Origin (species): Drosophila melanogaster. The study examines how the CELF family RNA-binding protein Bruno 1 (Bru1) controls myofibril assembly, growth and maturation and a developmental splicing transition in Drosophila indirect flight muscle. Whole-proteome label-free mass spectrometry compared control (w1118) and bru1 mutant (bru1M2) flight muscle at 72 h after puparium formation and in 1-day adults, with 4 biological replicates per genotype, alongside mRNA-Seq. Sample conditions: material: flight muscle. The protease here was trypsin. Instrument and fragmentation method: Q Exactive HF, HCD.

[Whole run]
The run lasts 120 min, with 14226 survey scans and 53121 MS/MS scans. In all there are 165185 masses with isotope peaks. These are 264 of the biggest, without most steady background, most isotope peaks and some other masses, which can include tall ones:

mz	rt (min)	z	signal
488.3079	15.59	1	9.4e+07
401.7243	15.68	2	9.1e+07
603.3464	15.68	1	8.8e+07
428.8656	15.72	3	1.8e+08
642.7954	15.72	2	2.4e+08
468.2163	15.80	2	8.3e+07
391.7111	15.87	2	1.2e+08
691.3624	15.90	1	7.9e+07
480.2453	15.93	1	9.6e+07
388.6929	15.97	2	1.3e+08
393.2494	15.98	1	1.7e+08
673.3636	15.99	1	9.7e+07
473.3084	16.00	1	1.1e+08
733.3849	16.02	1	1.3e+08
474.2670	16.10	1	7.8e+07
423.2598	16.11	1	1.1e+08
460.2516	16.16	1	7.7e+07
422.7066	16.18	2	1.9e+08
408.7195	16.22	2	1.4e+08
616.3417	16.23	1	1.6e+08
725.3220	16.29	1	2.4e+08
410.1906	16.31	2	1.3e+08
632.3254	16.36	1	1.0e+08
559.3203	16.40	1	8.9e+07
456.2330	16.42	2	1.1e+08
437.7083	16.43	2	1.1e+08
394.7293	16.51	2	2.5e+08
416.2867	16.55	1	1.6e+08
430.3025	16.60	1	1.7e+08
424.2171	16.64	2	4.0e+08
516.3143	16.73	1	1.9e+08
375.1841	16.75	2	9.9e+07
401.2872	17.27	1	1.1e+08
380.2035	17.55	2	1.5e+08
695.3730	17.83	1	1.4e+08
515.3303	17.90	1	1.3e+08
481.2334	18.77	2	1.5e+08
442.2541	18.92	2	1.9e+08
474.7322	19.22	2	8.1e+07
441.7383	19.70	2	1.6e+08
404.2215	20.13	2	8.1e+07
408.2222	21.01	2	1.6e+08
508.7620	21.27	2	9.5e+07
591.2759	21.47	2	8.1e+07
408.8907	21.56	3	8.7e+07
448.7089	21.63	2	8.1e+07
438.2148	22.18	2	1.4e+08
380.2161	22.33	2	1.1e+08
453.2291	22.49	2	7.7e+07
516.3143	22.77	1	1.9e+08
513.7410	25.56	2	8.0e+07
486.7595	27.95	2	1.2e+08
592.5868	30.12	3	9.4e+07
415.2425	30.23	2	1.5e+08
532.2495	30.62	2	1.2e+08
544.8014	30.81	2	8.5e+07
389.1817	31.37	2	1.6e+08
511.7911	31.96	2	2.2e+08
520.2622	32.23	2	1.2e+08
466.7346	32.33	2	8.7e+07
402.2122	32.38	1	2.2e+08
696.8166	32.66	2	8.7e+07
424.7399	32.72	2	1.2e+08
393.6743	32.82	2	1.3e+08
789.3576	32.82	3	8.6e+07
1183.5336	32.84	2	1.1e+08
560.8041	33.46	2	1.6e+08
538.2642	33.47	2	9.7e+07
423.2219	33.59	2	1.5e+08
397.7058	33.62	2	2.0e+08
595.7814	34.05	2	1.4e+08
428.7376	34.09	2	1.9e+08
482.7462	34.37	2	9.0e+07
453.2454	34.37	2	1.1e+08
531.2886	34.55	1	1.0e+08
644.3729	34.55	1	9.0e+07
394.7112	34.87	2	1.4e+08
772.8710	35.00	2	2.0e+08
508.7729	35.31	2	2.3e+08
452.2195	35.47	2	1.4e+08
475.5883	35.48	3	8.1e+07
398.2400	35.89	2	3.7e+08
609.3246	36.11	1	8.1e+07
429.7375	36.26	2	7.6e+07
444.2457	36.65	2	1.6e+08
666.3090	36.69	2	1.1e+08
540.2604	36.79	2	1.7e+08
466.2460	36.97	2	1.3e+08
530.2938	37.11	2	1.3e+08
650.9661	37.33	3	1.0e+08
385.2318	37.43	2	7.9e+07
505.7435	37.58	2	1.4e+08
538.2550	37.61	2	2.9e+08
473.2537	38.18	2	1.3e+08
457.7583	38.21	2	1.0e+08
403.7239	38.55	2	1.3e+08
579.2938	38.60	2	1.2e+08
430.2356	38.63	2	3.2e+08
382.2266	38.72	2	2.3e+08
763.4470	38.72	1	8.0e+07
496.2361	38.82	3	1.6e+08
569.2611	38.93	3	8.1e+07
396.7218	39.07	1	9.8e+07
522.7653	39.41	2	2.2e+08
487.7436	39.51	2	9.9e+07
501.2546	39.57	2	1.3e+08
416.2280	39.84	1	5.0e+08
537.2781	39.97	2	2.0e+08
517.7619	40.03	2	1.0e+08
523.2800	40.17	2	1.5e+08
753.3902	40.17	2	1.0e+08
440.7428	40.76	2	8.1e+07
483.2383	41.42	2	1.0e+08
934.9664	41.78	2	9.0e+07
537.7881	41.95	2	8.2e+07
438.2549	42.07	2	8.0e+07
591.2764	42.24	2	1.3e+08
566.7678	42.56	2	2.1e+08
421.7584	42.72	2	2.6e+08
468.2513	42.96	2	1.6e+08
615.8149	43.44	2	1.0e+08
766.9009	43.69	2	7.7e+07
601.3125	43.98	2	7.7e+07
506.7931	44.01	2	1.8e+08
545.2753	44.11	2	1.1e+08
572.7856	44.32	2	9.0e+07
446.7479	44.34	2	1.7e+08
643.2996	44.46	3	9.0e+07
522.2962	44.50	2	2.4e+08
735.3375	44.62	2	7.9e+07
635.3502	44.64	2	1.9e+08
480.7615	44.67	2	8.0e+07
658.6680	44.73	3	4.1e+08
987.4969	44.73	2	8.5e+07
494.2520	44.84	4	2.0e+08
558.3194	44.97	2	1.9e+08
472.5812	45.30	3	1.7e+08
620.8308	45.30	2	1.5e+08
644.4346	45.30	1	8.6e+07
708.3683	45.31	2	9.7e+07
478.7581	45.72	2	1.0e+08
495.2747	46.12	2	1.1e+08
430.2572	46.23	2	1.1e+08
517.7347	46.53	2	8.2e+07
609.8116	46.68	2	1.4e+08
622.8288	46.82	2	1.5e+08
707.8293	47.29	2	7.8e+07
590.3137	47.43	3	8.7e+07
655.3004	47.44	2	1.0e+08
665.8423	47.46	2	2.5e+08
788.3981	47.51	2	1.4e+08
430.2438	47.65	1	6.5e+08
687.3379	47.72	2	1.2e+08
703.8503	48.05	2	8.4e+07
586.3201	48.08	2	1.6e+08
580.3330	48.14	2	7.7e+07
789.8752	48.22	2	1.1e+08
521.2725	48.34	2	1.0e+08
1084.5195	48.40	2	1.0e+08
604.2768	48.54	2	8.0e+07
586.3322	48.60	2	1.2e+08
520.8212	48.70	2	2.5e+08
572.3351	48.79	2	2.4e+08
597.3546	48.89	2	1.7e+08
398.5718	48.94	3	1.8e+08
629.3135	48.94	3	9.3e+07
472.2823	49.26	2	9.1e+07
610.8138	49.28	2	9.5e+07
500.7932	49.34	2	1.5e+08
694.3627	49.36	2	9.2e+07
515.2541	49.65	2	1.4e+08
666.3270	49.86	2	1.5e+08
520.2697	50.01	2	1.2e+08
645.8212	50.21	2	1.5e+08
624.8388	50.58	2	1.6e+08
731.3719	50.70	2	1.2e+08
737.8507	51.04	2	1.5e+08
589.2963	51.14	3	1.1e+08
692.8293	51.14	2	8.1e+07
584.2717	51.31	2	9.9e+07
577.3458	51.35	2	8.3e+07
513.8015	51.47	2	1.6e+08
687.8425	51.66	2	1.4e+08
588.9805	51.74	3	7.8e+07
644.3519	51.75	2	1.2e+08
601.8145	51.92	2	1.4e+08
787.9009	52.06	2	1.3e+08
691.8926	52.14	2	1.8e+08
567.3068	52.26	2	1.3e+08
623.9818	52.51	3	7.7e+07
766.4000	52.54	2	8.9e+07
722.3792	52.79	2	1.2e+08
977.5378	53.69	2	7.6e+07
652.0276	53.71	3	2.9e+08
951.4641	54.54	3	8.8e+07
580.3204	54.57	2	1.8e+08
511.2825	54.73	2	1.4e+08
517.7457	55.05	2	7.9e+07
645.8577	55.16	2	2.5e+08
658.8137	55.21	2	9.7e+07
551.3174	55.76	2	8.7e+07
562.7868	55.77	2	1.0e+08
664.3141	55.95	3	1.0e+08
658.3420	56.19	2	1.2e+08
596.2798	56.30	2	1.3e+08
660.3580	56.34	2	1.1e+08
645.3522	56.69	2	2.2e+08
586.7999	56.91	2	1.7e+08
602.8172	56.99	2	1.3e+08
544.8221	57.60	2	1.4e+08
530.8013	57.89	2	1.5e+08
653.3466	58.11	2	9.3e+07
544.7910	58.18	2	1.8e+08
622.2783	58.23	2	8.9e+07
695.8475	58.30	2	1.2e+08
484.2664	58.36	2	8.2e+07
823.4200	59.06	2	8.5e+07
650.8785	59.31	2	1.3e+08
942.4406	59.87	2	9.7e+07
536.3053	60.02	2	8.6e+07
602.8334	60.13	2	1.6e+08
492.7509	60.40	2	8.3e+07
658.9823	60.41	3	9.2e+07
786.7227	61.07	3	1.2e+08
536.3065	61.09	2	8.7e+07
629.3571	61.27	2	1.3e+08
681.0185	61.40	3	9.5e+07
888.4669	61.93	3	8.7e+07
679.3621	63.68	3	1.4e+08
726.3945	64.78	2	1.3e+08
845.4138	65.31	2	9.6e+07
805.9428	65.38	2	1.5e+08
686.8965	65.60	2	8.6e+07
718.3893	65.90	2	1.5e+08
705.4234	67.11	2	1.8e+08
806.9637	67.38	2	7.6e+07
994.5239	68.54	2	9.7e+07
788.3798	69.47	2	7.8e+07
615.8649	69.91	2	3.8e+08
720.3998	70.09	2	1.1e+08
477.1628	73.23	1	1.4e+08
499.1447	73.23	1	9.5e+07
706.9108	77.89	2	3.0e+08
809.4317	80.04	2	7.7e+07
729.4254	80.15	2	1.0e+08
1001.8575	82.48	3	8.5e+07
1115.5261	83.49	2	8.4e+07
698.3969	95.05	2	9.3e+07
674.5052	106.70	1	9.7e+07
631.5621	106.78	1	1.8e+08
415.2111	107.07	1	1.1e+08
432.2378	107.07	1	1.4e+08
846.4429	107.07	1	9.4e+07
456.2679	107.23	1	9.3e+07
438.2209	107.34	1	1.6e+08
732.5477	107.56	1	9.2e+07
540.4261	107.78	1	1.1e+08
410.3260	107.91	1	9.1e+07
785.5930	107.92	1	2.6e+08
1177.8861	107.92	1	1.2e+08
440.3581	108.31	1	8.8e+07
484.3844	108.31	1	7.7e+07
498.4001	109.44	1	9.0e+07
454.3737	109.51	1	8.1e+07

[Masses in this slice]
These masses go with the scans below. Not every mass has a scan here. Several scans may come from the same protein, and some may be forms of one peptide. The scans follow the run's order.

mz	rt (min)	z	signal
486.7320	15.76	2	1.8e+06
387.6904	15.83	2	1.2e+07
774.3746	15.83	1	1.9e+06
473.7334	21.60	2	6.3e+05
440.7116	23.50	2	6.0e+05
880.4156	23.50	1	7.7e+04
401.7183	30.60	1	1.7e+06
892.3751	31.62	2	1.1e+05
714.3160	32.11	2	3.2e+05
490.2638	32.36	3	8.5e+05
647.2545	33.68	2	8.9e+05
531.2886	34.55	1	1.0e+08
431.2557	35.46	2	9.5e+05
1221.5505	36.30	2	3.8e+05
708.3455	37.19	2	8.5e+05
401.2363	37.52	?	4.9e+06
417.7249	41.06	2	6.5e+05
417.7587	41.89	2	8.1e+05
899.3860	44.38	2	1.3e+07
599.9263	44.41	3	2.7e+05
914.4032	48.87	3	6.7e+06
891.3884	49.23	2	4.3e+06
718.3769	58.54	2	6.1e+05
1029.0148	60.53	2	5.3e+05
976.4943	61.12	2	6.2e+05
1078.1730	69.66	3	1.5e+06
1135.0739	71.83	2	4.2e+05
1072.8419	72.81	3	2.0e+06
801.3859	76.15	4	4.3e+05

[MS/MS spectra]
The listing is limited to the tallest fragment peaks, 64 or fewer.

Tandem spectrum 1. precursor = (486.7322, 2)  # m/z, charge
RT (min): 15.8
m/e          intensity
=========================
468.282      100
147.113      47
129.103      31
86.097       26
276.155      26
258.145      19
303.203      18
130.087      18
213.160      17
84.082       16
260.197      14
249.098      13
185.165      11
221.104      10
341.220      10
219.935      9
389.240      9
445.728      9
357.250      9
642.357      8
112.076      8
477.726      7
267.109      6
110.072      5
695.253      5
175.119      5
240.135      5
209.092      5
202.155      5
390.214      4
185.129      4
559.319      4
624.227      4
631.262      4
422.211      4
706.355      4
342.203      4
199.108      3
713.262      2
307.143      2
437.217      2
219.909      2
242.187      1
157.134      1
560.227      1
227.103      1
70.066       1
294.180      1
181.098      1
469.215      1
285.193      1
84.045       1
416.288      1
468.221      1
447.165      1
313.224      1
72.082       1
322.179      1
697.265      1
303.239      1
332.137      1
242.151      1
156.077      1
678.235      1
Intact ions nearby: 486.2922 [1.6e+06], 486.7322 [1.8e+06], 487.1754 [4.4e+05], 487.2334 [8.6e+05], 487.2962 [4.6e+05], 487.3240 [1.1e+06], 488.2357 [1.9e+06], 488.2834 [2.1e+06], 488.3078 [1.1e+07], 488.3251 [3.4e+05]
Identified fragments: 147.113 = y1 +K; 260.197 = y2 +L; 559.319 = y5 +NNA; 706.355 = y6 +M[Oxidation]; 422.211 = y7++ +H; 267.109 = b2 +EH; 713.262 = b6; 129.103 = y1-H2O; 130.087 = y1-NH3; 242.187 = y2-H2O; 313.224 = y3-H2O; 642.357 = y6-CH4SO; 390.214 = y7-CH4SO++; 249.098 = b2-H2O; 695.253 = b6-H2O; 477.726 = p-H2O++; 447.165 = int. M[Oxidation]NNA; 84.045 = imm(E-H2O); 84.082 = imm(K-NH3); 86.097 = imm(L/I); 110.072 = imm(H)
Peptide call: EHM[Oxidation]NNALK
Assignment confidence: 99%
Other possibilities: none found

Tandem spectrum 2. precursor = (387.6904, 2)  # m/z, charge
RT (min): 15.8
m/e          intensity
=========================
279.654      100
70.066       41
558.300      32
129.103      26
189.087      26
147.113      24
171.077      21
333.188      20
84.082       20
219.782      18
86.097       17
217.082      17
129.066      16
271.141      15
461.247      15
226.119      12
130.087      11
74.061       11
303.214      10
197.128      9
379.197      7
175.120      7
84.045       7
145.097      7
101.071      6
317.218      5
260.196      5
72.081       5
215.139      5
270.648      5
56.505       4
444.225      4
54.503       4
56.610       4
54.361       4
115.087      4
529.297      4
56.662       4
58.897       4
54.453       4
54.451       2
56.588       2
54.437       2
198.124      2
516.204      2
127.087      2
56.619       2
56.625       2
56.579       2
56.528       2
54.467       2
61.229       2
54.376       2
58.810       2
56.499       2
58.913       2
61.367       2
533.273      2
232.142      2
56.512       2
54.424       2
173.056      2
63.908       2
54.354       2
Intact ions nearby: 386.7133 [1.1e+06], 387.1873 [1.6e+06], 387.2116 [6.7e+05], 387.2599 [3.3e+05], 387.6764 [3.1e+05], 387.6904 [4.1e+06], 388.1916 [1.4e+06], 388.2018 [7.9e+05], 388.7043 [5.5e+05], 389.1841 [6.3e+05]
Identified fragments: 175.120 = y1 +R; 232.142 = y2 +G; 333.188 = y3 +T; 461.247 = y4 +Q; 558.300 = y5 +P; 279.654 = y5++; 217.082 = b2 +TD; 444.225 = y4-NH3; 270.648 = y5-H2O++; 271.141 = y5-NH3++; 74.061 = a1; 189.087 = a2; 198.124 = int. PQ-CO; 226.119 = int. PQ; 70.066 = imm(P); 84.045 = imm(Q-NH3); 101.071 = imm(Q)
Peptide call: TDPQTGR
Assignment confidence: 99%
Other possibilities: none found

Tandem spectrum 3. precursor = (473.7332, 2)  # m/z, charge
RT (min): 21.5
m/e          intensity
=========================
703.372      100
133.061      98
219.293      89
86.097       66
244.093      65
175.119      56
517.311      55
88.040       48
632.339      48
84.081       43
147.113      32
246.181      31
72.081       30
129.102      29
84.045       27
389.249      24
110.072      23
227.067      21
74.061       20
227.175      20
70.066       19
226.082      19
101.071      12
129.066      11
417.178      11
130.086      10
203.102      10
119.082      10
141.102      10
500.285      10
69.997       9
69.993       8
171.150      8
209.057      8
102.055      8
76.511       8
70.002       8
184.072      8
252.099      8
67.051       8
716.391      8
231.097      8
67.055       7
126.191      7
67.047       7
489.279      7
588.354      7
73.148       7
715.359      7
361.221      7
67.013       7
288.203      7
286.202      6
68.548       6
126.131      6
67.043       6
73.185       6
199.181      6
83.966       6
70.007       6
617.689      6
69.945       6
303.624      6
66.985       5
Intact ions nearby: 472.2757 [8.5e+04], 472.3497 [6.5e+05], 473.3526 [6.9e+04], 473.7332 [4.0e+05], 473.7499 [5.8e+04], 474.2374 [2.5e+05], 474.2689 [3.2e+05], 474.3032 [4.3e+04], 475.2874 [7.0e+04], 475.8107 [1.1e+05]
Identified fragments: 175.119 = y1 +R; 288.203 = y2 +I; 389.249 = y3 +T; 517.311 = y4 +Q; 632.339 = y5 +D; 703.372 = y6 +A; 244.093 = b2 +DQ; 500.285 = y4-NH3; 226.082 = b2-H2O; 227.067 = b2-NH3; 88.040 = a1; 74.061 = imm(T); 84.045 = imm(Q-NH3); 86.097 = imm(L/I); 101.071 = imm(Q)
Peptide call: DQADQTIR
Assignment confidence: 99%
Other possibilities: none found

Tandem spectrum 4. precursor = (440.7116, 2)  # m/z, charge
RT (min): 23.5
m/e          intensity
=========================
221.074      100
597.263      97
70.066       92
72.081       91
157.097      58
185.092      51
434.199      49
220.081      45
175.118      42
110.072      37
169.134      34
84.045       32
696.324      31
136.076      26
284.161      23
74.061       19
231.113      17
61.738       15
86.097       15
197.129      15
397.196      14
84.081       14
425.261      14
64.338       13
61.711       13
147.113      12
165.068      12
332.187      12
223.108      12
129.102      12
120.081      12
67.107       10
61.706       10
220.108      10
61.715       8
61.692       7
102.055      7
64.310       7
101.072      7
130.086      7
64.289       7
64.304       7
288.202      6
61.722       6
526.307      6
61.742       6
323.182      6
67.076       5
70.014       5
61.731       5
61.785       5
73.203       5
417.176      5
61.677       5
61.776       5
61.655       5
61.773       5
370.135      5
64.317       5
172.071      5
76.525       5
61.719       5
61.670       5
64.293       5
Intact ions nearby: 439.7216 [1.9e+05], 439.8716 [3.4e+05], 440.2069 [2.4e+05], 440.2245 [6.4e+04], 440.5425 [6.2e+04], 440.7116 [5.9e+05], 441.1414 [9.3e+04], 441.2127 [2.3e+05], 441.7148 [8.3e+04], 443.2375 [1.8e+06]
Identified fragments: 175.118 = y1 +R; 434.199 = y4 +GSD; 597.263 = y5 +Y; 397.196 = y7++ +PV; 185.092 = b2 +SP; 284.161 = b3 +V; 417.176 = y4-NH3; 157.097 = a2; 169.134 = int. PV-CO; 197.129 = int. PV; 70.066 = imm(P); 72.081 = imm(V); 136.076 = imm(Y)
Peptide call: SPVYGSDR
Assignment confidence: 98%
Other possibilities: none found

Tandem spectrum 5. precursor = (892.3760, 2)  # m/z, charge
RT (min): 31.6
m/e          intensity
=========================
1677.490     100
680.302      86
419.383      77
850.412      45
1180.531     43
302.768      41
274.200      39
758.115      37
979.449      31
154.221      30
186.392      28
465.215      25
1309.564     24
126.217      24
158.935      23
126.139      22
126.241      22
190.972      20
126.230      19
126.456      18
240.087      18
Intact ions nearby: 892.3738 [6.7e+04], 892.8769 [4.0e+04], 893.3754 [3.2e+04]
Identified fragments: 465.215 = y4; 680.302 = y6 +NT; 850.412 = y8 +GI; 979.449 = y9 +E; 1180.531 = y11 +SN; 1309.564 = y12 +E
Peptide call: GSNSEESNEGINTC[Carbamidomethyl]ASK
Assignment confidence: 90%
Other possibilities: none found

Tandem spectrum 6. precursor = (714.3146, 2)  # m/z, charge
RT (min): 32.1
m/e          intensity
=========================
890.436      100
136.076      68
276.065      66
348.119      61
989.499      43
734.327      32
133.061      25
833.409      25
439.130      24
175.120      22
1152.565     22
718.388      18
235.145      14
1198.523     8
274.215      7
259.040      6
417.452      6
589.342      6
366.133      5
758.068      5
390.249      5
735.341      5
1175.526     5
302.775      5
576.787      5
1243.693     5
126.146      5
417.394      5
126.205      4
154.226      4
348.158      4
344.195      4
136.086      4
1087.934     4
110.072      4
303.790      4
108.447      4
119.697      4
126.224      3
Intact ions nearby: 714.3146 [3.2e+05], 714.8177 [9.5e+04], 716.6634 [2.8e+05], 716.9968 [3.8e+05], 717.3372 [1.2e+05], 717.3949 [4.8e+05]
Identified fragments: 175.120 = y1 +R; 390.249 = y3 +SK; 589.342 = y5 +AQ; 718.388 = y6 +E; 833.409 = y7 +D; 890.436 = y8 +G; 989.499 = y9 +V; 1152.565 = y10 +Y; 576.787 = y10++; 276.065 = b2 +DC[Carbamidomethyl]; 439.130 = b3 +Y; 344.195 = int. QSK; 136.076 = imm(Y)
Peptide call: DC[Carbamidomethyl]YVGDEAQSKR
Assignment confidence: 99%
Other possibilities: none found

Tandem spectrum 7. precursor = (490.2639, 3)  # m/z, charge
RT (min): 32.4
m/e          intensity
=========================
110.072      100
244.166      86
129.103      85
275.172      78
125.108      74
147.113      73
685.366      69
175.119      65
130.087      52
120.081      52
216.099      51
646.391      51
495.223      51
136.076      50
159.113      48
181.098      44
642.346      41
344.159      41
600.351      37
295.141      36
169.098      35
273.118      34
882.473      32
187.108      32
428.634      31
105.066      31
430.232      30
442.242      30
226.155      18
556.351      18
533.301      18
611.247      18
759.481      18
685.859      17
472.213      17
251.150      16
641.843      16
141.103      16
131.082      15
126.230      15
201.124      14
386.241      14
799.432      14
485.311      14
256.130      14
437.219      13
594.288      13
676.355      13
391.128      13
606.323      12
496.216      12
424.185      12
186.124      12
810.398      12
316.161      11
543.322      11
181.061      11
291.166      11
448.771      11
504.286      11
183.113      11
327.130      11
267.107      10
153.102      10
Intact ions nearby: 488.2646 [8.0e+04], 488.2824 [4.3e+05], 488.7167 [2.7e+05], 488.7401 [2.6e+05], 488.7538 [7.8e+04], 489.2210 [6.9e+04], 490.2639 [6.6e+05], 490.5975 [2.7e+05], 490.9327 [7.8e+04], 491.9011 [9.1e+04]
Identified fragments: 147.113 = y1 +K; 533.301 = y4 +NSK[Carbamidomethyl]; 646.391 = y5 +I; 759.481 = y6 +I; 448.771 = y7++ +H; 606.323 = y10++ +ADE; 641.843 = y11++ +A; 685.366 = y12++ +S; 187.108 = b2 +VS; 129.103 = y1-H2O; 130.087 = y1-NH3; 504.286 = y8-H2O++; 676.355 = y12-H2O++; 169.098 = b2-H2O; 159.113 = a2; 495.223 = int. DEHI; 110.072 = imm(H)
Peptide call: VSAADEHIINSK[Carbamidomethyl]K
Assignment confidence: 70%
Other possibilities: anything else [30%]

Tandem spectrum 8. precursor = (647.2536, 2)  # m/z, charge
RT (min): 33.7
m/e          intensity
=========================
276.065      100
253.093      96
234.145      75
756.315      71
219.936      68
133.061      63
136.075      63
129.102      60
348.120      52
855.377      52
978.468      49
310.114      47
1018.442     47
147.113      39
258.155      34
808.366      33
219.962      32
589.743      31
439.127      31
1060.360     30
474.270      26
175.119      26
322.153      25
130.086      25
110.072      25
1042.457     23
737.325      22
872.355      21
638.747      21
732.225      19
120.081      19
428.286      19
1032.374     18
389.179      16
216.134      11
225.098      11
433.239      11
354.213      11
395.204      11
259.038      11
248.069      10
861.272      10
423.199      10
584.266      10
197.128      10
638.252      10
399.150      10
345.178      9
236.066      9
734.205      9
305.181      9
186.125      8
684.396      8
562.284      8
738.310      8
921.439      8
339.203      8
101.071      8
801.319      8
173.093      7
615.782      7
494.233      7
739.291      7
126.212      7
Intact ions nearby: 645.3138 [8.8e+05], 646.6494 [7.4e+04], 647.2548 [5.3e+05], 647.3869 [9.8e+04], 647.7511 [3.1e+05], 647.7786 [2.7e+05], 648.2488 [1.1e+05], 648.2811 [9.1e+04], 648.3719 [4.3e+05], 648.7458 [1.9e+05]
Compared with scan 6, the neutral mass is about 134.12 Da lighter. Recurring here: that scan's b2 and b3. Shifted by that mass: that scan's y8 to 756.315 (y7 here), y9 to 855.377 (y8 here), y10 to 1018.442 (y9 here).
Identified fragments: 147.113 = y1 +K; 234.145 = y2 +S; 433.239 = y4 +AQ; 562.284 = y5 +E; 756.315 = y7 +GD[Cation:Na]; 855.377 = y8 +V; 1018.442 = y9 +Y; 589.743 = y10++ +C[Carbamidomethyl]; 276.065 = b2 +DC[Carbamidomethyl]; 439.127 = b3 +Y; 732.225 = b6 +VGD[Cation:Na]; 861.272 = b7 +E; 1060.360 = b9 +AQ; 129.102 = y1-H2O; 130.086 = y1-NH3; 216.134 = y2-H2O; 345.178 = y3-NH3; 738.310 = y7-H2O; 739.291 = y7-NH3; 248.069 = a2; 1032.374 = a9; 638.252 = p-H2O++; 638.747 = p-NH3++; 101.071 = imm(Q); 136.075 = imm(Y)
Peptide call: DC[Carbamidomethyl]YVGDEAQSK + a sodium ion in place of a proton (+21.982 Da) (site open)
Assignment confidence: 90%
Other possibilities: none found

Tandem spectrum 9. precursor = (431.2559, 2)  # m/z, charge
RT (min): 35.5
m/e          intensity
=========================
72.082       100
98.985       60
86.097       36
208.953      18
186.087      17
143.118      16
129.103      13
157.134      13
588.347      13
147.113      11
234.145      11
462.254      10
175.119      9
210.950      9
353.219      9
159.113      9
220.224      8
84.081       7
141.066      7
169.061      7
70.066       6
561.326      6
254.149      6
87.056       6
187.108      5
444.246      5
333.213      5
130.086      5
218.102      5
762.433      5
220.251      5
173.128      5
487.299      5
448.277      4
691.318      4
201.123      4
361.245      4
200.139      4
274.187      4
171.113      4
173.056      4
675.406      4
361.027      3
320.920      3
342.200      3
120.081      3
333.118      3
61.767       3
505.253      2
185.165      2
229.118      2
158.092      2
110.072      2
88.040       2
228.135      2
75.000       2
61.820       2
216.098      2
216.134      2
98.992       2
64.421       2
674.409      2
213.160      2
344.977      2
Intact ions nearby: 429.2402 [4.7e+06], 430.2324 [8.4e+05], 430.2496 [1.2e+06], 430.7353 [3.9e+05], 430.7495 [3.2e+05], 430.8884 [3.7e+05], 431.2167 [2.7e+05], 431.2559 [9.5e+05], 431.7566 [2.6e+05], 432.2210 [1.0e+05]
Identified fragments: 147.113 = y1 +K; 361.245 = y3 +TL; 448.277 = y4 +S; 675.406 = y6 +NL; 762.433 = y7 +S; 187.108 = b2 +VS; 129.103 = y1-H2O; 130.086 = y1-NH3; 159.113 = a2; 72.082 = imm(V); 84.081 = imm(K-NH3); 86.097 = imm(L/I); 87.056 = imm(N)
Peptide call: VSNLSTLK
Assignment confidence: 98%
Other possibilities: none found

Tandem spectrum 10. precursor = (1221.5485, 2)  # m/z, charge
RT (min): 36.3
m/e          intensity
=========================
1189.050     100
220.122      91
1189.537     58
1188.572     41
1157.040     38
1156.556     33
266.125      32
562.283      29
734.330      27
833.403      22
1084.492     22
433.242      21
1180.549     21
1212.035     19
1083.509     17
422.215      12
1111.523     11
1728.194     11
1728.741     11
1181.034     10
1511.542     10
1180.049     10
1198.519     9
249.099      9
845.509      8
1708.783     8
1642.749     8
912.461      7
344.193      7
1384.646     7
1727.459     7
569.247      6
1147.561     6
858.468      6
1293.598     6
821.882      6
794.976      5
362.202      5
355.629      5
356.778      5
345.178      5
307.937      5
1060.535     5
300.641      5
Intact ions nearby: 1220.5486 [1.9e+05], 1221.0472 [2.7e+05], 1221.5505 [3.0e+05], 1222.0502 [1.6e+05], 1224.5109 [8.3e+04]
Identified fragments: 362.202 = y3 +QSK; 433.242 = y4 +A; 562.283 = y5 +E; 734.330 = y7 +GD; 833.403 = y8 +V; 266.125 = b2 +HQ; 422.215 = b4 +GV; 569.247 = b5 +M[Oxidation]; 344.193 = y3-H2O; 345.178 = y3-NH3; 249.099 = b2-NH3; 1642.749 = b15-CH4SO; 1212.035 = p-NH3++
Peptide call: HQGVM[Oxidation]VGMGQKDC[Carbamidomethyl]YVGDEAQSK as its M+2 isotope
Assignment confidence: 80%
Other possibilities: HQGVMVGM[Oxidation]GQKDC[Carbamidomethyl]YVGDEAQSK as its M+2 isotope [5%]

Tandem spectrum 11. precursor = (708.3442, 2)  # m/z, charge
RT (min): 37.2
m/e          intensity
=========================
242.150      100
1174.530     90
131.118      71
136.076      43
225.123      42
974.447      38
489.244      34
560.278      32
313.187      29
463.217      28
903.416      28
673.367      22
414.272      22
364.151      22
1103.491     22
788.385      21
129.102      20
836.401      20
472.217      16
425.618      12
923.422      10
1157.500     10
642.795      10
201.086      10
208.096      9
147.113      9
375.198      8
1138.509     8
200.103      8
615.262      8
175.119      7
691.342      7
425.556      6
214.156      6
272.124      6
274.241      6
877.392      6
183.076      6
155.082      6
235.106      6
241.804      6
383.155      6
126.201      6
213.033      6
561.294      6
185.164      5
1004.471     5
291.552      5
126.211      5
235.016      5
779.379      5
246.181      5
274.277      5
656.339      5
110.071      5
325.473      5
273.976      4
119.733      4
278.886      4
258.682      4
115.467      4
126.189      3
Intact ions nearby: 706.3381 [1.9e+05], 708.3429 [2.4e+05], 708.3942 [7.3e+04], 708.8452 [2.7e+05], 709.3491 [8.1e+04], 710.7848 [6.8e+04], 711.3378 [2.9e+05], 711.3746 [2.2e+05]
Identified fragments: 147.113 = y1 +K; 375.198 = y3 +NN; 489.244 = y4 +N; 560.278 = y5 +A; 673.367 = y6 +L; 788.385 = y7 +D; 903.416 = y8 +D; 974.447 = y9 +A; 1103.491 = y10 +E; 1174.530 = y11 +A; 242.150 = b2 +IQ; 313.187 = b3 +A; 129.102 = y1-H2O; 472.217 = y4-NH3; 656.339 = y6-NH3; 1157.500 = y11-NH3; 642.795 = y12-H2O++; 225.123 = b2-NH3; 1138.509 = b11-NH3; 214.156 = a2; 183.076 = int. AE-H2O; 200.103 = int. QA; 201.086 = int. AE; 272.124 = int. AEA
Peptide call: IQAEADDLANNNK
Assignment confidence: 99%
Other possibilities: none found

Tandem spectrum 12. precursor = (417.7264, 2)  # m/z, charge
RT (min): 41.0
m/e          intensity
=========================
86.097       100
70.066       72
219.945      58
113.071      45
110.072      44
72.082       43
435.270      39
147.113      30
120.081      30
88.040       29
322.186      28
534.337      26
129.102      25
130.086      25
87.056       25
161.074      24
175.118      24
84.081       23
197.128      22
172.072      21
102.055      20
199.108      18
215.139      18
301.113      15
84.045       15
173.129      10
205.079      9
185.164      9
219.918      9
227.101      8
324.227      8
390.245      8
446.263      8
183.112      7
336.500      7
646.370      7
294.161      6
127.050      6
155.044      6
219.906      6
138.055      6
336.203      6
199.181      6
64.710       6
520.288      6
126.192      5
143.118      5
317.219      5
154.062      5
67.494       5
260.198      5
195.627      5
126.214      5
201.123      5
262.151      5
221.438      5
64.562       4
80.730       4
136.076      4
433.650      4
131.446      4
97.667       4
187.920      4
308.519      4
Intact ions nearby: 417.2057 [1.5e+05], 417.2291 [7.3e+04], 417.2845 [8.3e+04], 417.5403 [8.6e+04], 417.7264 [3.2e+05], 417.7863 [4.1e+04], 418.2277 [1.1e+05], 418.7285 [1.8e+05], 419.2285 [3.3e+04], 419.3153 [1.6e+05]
Identified fragments: 175.118 = y1 +R; 322.186 = y2 +F; 435.270 = y3 +I; 534.337 = y4 +V; 172.072 = b2 +NG; 301.113 = b3 +E; 154.062 = b2-H2O; 155.044 = b2-NH3; 87.056 = a1; 72.082 = imm(V); 84.045 = imm(E-H2O); 86.097 = imm(L/I); 102.055 = imm(E); 120.081 = imm(F)
Peptide call: NGEVIFR
Assignment confidence: 98%
Other possibilities: none found

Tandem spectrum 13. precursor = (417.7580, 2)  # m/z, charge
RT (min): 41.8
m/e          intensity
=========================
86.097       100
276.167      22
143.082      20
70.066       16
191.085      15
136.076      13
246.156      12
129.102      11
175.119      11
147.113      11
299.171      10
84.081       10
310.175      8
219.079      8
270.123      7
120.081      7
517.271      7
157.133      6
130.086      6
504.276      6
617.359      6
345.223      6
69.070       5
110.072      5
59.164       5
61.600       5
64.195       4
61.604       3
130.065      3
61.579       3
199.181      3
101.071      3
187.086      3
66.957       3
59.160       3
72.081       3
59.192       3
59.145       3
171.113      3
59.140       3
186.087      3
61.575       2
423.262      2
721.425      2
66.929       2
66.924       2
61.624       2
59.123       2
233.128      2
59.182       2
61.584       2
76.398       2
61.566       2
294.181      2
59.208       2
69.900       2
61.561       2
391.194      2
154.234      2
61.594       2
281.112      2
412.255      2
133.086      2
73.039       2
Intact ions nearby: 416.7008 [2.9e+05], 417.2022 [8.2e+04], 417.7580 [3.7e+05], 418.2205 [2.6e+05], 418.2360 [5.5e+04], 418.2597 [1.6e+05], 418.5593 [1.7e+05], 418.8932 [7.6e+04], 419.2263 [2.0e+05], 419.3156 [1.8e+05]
Identified fragments: 147.113 = y1 +K; 310.175 = y2 +Y; 423.262 = y3 +I; 721.425 = y6 +GQI; 171.113 = b2 +IG; 299.171 = b3 +Q; 412.255 = b4 +I; 129.102 = y1-H2O; 130.086 = y1-NH3; 84.081 = imm(K-NH3); 86.097 = imm(L/I); 101.071 = imm(Q); 136.076 = imm(Y)
Peptide call: IGQIIYK
Assignment confidence: 98%
Other possibilities: none found

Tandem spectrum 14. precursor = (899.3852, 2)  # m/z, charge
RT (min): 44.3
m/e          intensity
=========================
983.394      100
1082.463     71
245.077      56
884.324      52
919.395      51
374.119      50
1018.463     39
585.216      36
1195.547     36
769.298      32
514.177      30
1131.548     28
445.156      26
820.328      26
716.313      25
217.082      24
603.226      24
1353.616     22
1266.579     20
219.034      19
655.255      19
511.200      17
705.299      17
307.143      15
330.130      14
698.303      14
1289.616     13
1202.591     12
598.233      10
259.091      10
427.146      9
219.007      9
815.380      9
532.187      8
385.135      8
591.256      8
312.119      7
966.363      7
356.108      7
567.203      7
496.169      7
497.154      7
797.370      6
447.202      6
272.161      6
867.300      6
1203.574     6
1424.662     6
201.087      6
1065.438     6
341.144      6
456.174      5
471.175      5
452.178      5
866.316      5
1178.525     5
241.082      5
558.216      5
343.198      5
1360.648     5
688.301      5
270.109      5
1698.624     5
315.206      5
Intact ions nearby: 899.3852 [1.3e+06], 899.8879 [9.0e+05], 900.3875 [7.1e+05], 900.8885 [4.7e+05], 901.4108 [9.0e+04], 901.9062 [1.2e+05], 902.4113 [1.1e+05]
Identified fragments: 307.143 = y2 +C[Carbamidomethyl]K; 511.200 = y4 +GM[Oxidation]; 598.233 = y5 +S; 655.255 = y6 +G; 769.298 = y7 +N; 884.324 = y8 +D; 983.394 = y9 +V; 1082.463 = y10 +V; 1195.547 = y11 +L; 1266.579 = y12 +A; 1353.616 = y13 +S; 1424.662 = y14 +A; 245.077 = b2 +DE; 374.119 = b3 +E; 445.156 = b4 +A; 532.187 = b5 +S; 603.226 = b6 +A; 716.313 = b7 +L; 815.380 = b8 +V; 447.202 = y4-CH4SO; 591.256 = y6-CH4SO; 705.299 = y7-CH4SO; 820.328 = y8-CH4SO; 866.316 = y8-H2O; 867.300 = y8-NH3; 919.395 = y9-CH4SO; 966.363 = y9-NH3; 1018.463 = y10-CH4SO; 1065.438 = y10-NH3; 1131.548 = y11-CH4SO; 1178.525 = y11-NH3; 1202.591 = y12-CH4SO; 1289.616 = y13-CH4SO; 1360.648 = y14-CH4SO; 356.108 = b3-H2O; 427.146 = b4-H2O; 514.177 = b5-H2O; 585.216 = b6-H2O; 698.303 = b7-H2O; 797.370 = b8-H2O; 217.082 = a2; 201.087 = int. EA; 241.082 = int. EE-H2O; 259.091 = int. EE; 272.161 = int. SAL; 312.119 = int. EEA-H2O; 330.130 = int. EEA; 343.198 = int. ASAL
Peptide call: DEEASALVVDNGSGM[Oxidation]C[Carbamidomethyl]K
Assignment confidence: 99%
Other possibilities: none found

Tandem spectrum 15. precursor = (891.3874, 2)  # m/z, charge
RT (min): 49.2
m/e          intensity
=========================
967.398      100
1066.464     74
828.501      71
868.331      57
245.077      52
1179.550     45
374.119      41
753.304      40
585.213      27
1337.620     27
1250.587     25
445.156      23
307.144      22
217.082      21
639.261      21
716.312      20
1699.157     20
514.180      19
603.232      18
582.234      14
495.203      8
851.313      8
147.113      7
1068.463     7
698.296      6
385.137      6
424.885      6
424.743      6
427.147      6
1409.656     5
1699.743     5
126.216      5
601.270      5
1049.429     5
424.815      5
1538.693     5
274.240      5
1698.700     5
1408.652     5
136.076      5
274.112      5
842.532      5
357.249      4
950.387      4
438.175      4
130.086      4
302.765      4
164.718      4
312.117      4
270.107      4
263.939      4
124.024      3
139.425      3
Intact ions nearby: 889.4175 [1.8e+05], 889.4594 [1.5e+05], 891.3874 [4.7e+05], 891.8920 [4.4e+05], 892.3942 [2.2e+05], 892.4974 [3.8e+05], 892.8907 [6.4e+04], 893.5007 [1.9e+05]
Relative to scan 14, this peptide measures about 16.00 Da lighter. Recurring here: scan 14's b2, b3, b4, b6, b7 and y2. Shifted by that mass: that scan's y4 to 495.203, y5 to 582.234, y6 to 639.261, y7 to 753.304, y8 to 868.331.
Identified fragments: 147.113 = y1 +K; 307.144 = y2 +C[Carbamidomethyl]; 495.203 = y4 +GM; 582.234 = y5 +S; 639.261 = y6 +G; 753.304 = y7 +N; 868.331 = y8 +D; 967.398 = y9 +V; 1066.464 = y10 +V; 1179.550 = y11 +L; 1250.587 = y12 +A; 1337.620 = y13 +S; 1408.652 = y14 +A; 245.077 = b2 +DE; 374.119 = b3 +E; 445.156 = b4 +A; 603.232 = b6 +SA; 716.312 = b7 +L; 130.086 = y1-NH3; 851.313 = y8-NH3; 1049.429 = y10-NH3; 427.147 = b4-H2O; 514.180 = b5-H2O; 585.213 = b6-H2O; 698.296 = b7-H2O; 217.082 = a2; 1409.656 = y14 isotope
Peptide call: DEEASALVVDNGSGMC[Carbamidomethyl]K
Assignment confidence: 99%
Other possibilities: none found

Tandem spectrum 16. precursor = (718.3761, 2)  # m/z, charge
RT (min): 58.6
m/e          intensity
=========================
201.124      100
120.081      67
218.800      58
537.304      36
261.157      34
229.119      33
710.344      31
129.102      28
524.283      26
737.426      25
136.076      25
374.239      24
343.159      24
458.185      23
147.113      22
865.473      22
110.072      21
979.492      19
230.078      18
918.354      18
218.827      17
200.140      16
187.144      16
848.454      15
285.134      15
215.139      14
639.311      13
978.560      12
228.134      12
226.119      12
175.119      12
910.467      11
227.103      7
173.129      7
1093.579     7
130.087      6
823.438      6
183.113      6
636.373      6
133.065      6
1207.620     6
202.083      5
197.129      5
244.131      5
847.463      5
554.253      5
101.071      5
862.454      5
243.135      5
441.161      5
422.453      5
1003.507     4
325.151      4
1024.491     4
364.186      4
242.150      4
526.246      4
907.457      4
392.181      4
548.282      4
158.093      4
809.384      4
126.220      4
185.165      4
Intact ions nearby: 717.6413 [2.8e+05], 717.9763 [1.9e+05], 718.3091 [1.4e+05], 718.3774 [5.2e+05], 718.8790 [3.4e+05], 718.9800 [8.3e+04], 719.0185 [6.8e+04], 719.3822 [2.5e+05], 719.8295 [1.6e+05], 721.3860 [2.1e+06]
Identified fragments: 147.113 = y1 +K; 261.157 = y2 +N; 374.239 = y3 +L; 537.304 = y4 +Y; 636.373 = y5 +V; 737.426 = y6 +T; 865.473 = y7 +Q; 978.560 = y8 +L; 1093.579 = y9 +D; 1207.620 = y10 +N; 229.119 = b2 +DL; 343.159 = b3 +N; 458.185 = b4 +D; 129.102 = y1-H2O; 130.087 = y1-NH3; 244.131 = y2-NH3; 847.463 = y7-H2O; 848.454 = y7-NH3; 325.151 = b3-H2O; 441.161 = b4-NH3; 554.253 = b5-NH3; 201.124 = a2; 200.140 = int. LN-CO; 202.083 = int. ND-CO; 228.134 = int. LN; 230.078 = int. ND; 242.150 = int. LQ; 364.186 = int. TVY; 101.071 = imm(Q); 136.076 = imm(Y)
Peptide call: DLNDLQTVYLNK
Assignment confidence: 99%
Other possibilities: none found

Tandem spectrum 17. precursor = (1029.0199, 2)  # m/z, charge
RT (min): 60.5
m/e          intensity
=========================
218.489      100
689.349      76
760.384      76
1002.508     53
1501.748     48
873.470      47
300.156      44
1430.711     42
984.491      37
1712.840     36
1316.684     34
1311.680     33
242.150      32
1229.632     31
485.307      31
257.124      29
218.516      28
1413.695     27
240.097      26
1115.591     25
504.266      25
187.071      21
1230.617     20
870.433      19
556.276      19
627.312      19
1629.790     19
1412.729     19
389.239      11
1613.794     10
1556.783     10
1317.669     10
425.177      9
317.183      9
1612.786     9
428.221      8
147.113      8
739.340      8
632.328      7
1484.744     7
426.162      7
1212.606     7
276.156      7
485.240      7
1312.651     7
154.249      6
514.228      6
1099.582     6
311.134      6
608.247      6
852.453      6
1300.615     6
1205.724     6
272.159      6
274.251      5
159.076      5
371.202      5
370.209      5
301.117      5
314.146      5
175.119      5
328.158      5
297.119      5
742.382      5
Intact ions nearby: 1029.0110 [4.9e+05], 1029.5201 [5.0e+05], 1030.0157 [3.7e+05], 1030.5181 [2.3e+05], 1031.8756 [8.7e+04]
Identified fragments: 147.113 = y1 +K; 276.156 = y2 +E; 389.239 = y3 +L; 504.266 = y4 +D; 632.328 = y5 +Q; 689.349 = y6 +G; 760.384 = y7 +A; 873.470 = y8 +L; 1002.508 = y9 +E; 1115.591 = y10 +I; 1229.632 = y11 +N; 1316.684 = y12 +S; 1430.711 = y13 +N; 1501.748 = y14 +A; 1629.790 = y15 +Q; 187.071 = b2 +DA; 300.156 = b3 +I; 428.221 = b4 +Q; 556.276 = b5 +Q; 627.312 = b6 +A; 742.382 = y7-H2O; 984.491 = y9-H2O; 1212.606 = y11-NH3; 1413.695 = y13-NH3; 1484.744 = y14-NH3; 1612.786 = y15-NH3; 870.433 = y16-H2O++; 159.076 = a2; 272.159 = a3; 242.150 = int. IQ; 257.124 = int. QQ; 314.146 = int. QAN; 370.209 = int. IQQ; 1613.794 = y15-NH3 isotope
Peptide call: DAIQQANSNIELAGQDLEK
Assignment confidence: 90%
Other possibilities: none found

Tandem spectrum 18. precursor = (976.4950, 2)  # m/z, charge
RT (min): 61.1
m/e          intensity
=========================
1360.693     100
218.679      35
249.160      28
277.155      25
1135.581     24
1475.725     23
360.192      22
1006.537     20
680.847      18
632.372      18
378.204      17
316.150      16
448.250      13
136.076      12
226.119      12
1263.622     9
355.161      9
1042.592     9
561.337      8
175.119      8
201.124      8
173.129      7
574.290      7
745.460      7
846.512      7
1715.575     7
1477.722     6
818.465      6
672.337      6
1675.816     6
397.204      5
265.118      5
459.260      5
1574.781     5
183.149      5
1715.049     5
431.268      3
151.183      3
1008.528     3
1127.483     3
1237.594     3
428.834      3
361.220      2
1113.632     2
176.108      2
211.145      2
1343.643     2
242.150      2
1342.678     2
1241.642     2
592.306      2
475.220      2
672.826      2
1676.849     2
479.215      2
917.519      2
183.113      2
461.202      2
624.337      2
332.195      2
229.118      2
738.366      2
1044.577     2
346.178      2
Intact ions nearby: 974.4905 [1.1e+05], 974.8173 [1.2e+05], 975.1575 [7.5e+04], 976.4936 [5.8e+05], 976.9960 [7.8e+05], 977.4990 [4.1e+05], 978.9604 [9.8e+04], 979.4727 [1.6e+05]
Identified fragments: 175.119 = y1 +R; 361.220 = y3 +SV; 448.250 = y4 +S; 561.337 = y5 +L; 632.372 = y6 +A; 745.460 = y7 +I; 846.512 = y8 +T; 1006.537 = y9 +C[Carbamidomethyl]; 1135.581 = y10 +E; 1263.622 = y11 +Q; 1360.693 = y12 +P; 680.847 = y12++; 1475.725 = y13 +D; 738.366 = y13++; 1574.781 = y14 +V; 1675.816 = y15 +T; 277.155 = b2 +LY; 378.204 = b3 +T; 592.306 = b5 +VD; 1342.678 = y12-H2O; 1343.643 = y12-NH3; 672.337 = y12-NH3++; 360.192 = b3-H2O; 459.260 = b4-H2O; 574.290 = b5-H2O; 249.160 = a2; 173.129 = int. TV-CO; 183.113 = int. TV-H2O; 201.124 = int. TV; 226.119 = int. PQ; 265.118 = int. YT; 316.150 = int. TVD; 355.161 = int. PQE; 479.215 = int. YTVD; 136.076 = imm(Y)
Peptide call: LYTVDPQEC[Carbamidomethyl]TIALSSVR
Assignment confidence: 99%
Other possibilities: none found

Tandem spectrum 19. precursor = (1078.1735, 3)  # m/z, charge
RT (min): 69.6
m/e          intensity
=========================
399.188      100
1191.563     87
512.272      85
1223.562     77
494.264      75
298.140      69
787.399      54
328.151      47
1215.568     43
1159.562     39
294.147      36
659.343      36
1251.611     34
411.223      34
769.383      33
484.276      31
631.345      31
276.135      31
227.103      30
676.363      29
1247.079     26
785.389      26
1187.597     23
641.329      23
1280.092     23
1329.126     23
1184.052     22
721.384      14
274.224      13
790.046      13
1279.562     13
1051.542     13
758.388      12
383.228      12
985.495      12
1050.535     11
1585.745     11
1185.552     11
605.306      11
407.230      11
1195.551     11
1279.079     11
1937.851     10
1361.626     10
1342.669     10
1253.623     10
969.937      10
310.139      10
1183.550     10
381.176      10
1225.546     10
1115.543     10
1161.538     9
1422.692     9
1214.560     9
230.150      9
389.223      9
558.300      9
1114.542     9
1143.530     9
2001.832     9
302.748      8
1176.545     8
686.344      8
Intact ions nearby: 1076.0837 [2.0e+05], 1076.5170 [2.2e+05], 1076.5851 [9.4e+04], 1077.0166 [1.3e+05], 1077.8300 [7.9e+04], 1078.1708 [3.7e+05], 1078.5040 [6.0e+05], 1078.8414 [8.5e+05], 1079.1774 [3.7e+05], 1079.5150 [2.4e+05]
Identified fragments: 294.147 = y2 +M[Oxidation]K; 407.230 = y3 +I; 494.264 = y4 +S; 785.389 = y6 +YQ; 985.495 = y8 +TV; 1114.542 = y9 +E; 1251.611 = y10 +H; 1223.562 = y21++; 328.151 = b3 +TPE; 399.188 = b4 +A; 512.272 = b5 +L; 659.343 = b6 +F; 787.399 = b7 +Q; 230.150 = y2-CH4SO; 389.223 = y3-H2O; 605.306 = y5-NH3; 721.384 = y6-CH4SO; 1191.563 = y21-CH4SO++; 1214.560 = y21-H2O++; 1279.079 = y22-NH3++; 310.139 = b3-H2O; 381.176 = b4-H2O; 641.329 = b6-H2O; 769.383 = b7-H2O; 1215.568 = b22-H2O++; 1361.626 = b24-NH3++; 484.276 = a5; 631.345 = a6; 227.103 = int. PE; 276.135 = int. FQ; 298.140 = int. PEA; 411.223 = int. PEAL; 1115.543 = y9 isotope
Peptide call: TPEALFQPSFLGM[Oxidation]ESC[Carbamidomethyl]GIHETVYQSIM[Oxidation]K
Assignment confidence: 90%
Other possibilities: none found

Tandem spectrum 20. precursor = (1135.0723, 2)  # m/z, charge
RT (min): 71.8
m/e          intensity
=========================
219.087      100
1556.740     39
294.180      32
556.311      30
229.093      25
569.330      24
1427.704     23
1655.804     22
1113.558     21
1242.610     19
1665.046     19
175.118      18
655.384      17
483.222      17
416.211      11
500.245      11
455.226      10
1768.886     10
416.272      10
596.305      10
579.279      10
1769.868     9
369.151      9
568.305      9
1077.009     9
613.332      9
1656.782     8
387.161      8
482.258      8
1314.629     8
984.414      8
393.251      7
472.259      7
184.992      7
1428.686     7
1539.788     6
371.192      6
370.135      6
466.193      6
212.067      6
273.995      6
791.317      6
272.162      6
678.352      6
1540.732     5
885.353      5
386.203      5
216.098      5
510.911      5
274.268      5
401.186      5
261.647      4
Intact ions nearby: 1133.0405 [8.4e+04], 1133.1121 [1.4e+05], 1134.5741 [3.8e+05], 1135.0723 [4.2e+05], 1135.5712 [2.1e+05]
Identified fragments: nothing assigned
Peptide call: unidentified

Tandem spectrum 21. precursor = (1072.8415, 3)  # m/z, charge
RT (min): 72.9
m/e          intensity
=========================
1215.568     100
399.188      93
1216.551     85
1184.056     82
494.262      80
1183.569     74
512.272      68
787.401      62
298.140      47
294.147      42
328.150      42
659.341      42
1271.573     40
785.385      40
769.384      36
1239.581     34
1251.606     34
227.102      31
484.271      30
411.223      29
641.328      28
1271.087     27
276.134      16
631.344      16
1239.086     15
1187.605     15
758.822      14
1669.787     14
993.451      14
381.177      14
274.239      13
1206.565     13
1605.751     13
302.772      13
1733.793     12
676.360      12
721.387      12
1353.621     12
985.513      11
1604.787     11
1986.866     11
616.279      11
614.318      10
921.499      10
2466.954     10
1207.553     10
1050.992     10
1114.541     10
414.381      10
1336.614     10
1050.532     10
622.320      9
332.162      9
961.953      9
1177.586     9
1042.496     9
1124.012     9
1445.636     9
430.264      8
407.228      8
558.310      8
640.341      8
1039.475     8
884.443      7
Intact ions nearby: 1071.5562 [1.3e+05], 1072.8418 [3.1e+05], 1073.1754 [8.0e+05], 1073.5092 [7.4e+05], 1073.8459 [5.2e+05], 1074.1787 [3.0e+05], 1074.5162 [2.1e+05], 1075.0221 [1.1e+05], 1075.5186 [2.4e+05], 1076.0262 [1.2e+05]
Against scan 19, this peptide measures about 16.00 Da lighter. Recurring here: scan 19's b7, y2, y3, y4, y6, y8, y9 and y10. Moved by the same mass, divided by the ion's charge: that scan's y21++ to 1215.568.
Identified fragments: 294.147 = y2 +M[Oxidation]K; 407.228 = y3 +I; 494.262 = y4 +S; 622.320 = y5 +Q; 785.385 = y6 +Y; 985.513 = y8 +TV; 1114.541 = y9 +E; 1251.606 = y10 +H; 993.451 = y17++; 1215.568 = y21++; 328.150 = b3 +TPE; 399.188 = b4 +A; 512.272 = b5 +L; 659.341 = b6 +F; 787.401 = b7 +Q; 884.443 = b8 +P; 1216.551 = b22++; 430.264 = y4-CH4SO; 721.387 = y6-CH4SO; 921.499 = y8-CH4SO; 1187.605 = y10-CH4SO; 1206.565 = y21-H2O++; 1271.087 = y22-NH3++; 381.177 = b4-H2O; 641.328 = b6-H2O; 769.384 = b7-H2O; 1207.553 = b22-H2O++; 1353.621 = b24-NH3++; 631.344 = a6; 227.102 = int. PE; 276.134 = int. FQ; 298.140 = int. PEA; 332.162 = int. PSF; 411.223 = int. PEAL
Peptide call: TPEALFQPSFLGMESC[Carbamidomethyl]GIHETVYQSIM[Oxidation]K
Assignment confidence: 99%
Other possibilities: none found

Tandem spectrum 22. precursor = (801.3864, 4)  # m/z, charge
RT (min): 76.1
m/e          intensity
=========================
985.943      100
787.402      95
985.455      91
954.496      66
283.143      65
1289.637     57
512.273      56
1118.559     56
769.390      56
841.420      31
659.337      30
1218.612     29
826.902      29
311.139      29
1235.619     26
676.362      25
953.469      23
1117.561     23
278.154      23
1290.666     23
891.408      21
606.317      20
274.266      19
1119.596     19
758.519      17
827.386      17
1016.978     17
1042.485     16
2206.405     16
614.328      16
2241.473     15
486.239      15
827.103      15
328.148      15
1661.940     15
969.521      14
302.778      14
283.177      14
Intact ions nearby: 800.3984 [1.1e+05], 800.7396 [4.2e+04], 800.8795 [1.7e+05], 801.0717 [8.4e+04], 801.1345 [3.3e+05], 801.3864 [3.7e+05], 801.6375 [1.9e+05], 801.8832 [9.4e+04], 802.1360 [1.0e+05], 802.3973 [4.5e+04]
Identified fragments: 278.154 = y2 +MK; 606.317 = y5 +QSI; 769.390 = y6 +Y; 969.521 = y8 +TV; 1235.619 = y10 +HE; 826.902 = y14++; 891.408 = y15++ +E; 985.455 = y17++ +GM; 328.148 = b3 +TPE; 512.273 = b5 +AL; 659.337 = b6 +F; 787.402 = b7 +Q; 1118.559 = b10 +PSF; 953.469 = b9-H2O
Peptide call: TPEALFQPSFLGMESC[Carbamidomethyl]GIHETVYQSIMK as its M+2 isotope
Assignment confidence: 90%
Other possibilities: none found

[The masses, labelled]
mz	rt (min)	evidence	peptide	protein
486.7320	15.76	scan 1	EHM[Oxidation]NNALK	RE07885p (Q8MZ27)
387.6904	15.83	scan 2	TDPQTGR	sqd
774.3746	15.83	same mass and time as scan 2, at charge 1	TDPQTGR	sqd
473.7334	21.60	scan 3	DQADQTIR	LanB1
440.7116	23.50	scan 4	SPVYGSDR	RE07885p (Q8MZ27)
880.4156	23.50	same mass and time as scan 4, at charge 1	SPVYGSDR	RE07885p (Q8MZ27)
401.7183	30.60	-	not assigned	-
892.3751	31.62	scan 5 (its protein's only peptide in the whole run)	GSNSEESNEGINTC[Carbamidomethyl]ASK	4E-T (rests on one peptide)
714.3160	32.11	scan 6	DC[Carbamidomethyl]YVGDEAQSKR	Act79B
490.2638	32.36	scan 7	VSAADEHIINSK[Carbamidomethyl]K (uncertain)	sqd, if the peptide is right
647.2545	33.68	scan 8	DC[Carbamidomethyl]YVGDEAQSK + a sodium ion in place of a proton (+21.982 Da) (site open)	Act79B
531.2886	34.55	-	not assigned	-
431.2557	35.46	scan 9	VSNLSTLK	LanB1
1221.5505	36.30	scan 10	HQGVM[Oxidation]VGMGQKDC[Carbamidomethyl]YVGDEAQSK as its M+2 isotope (site uncertain)	Act79B
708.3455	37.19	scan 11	IQAEADDLANNNK	LanB1
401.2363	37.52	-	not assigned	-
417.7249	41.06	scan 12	NGEVIFR	LanB1
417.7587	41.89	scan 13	IGQIIYK	LanB1 (or a close relative)
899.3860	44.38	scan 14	DEEASALVVDNGSGM[Oxidation]C[Carbamidomethyl]K	Act79B
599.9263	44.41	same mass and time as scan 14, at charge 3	DEEASALVVDNGSGM[Oxidation]C[Carbamidomethyl]K	Act79B
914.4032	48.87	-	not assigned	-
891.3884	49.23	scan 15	DEEASALVVDNGSGMC[Carbamidomethyl]K	Act79B
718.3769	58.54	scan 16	DLNDLQTVYLNK	LanB1
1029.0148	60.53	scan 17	DAIQQANSNIELAGQDLEK	LanB1
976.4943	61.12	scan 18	LYTVDPQEC[Carbamidomethyl]TIALSSVR	tral
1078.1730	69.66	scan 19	TPEALFQPSFLGM[Oxidation]ESC[Carbamidomethyl]GIHETVYQSIM[Oxidation]K	Act79B
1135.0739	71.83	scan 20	not assigned	-
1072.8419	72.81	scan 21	TPEALFQPSFLGMESC[Carbamidomethyl]GIHETVYQSIM[Oxidation]K	Act79B
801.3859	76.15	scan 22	TPEALFQPSFLGMESC[Carbamidomethyl]GIHETVYQSIMK as its M+2 isotope	Act79B

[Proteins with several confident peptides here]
- Scans 1 and 4: 2 peptides of RE07885p (b6, Q8MZ27). These scans cover residues 126-133 and 541-548 of its 558 residues.
- Scans 3, 9, 11, 12, 13, 16 and 17: 7 peptides of Laminin subunit beta-1 (LanB1, P11046). These scans cover residues 113-119, 219-225, 1339-1346, 1370-1382, 1458-1465, 1613-1631 and 1740-1751 of its 1788 residues. 1 of the peptides could also come from a close relative.
- Scans 6, 8, 10, 14, 15, 19, 21 and 22: 5 peptides of Actin, larval muscle (Act79B, P02574). These scans cover residues 3-19, 41-63 and 258-285 of its 376 residues.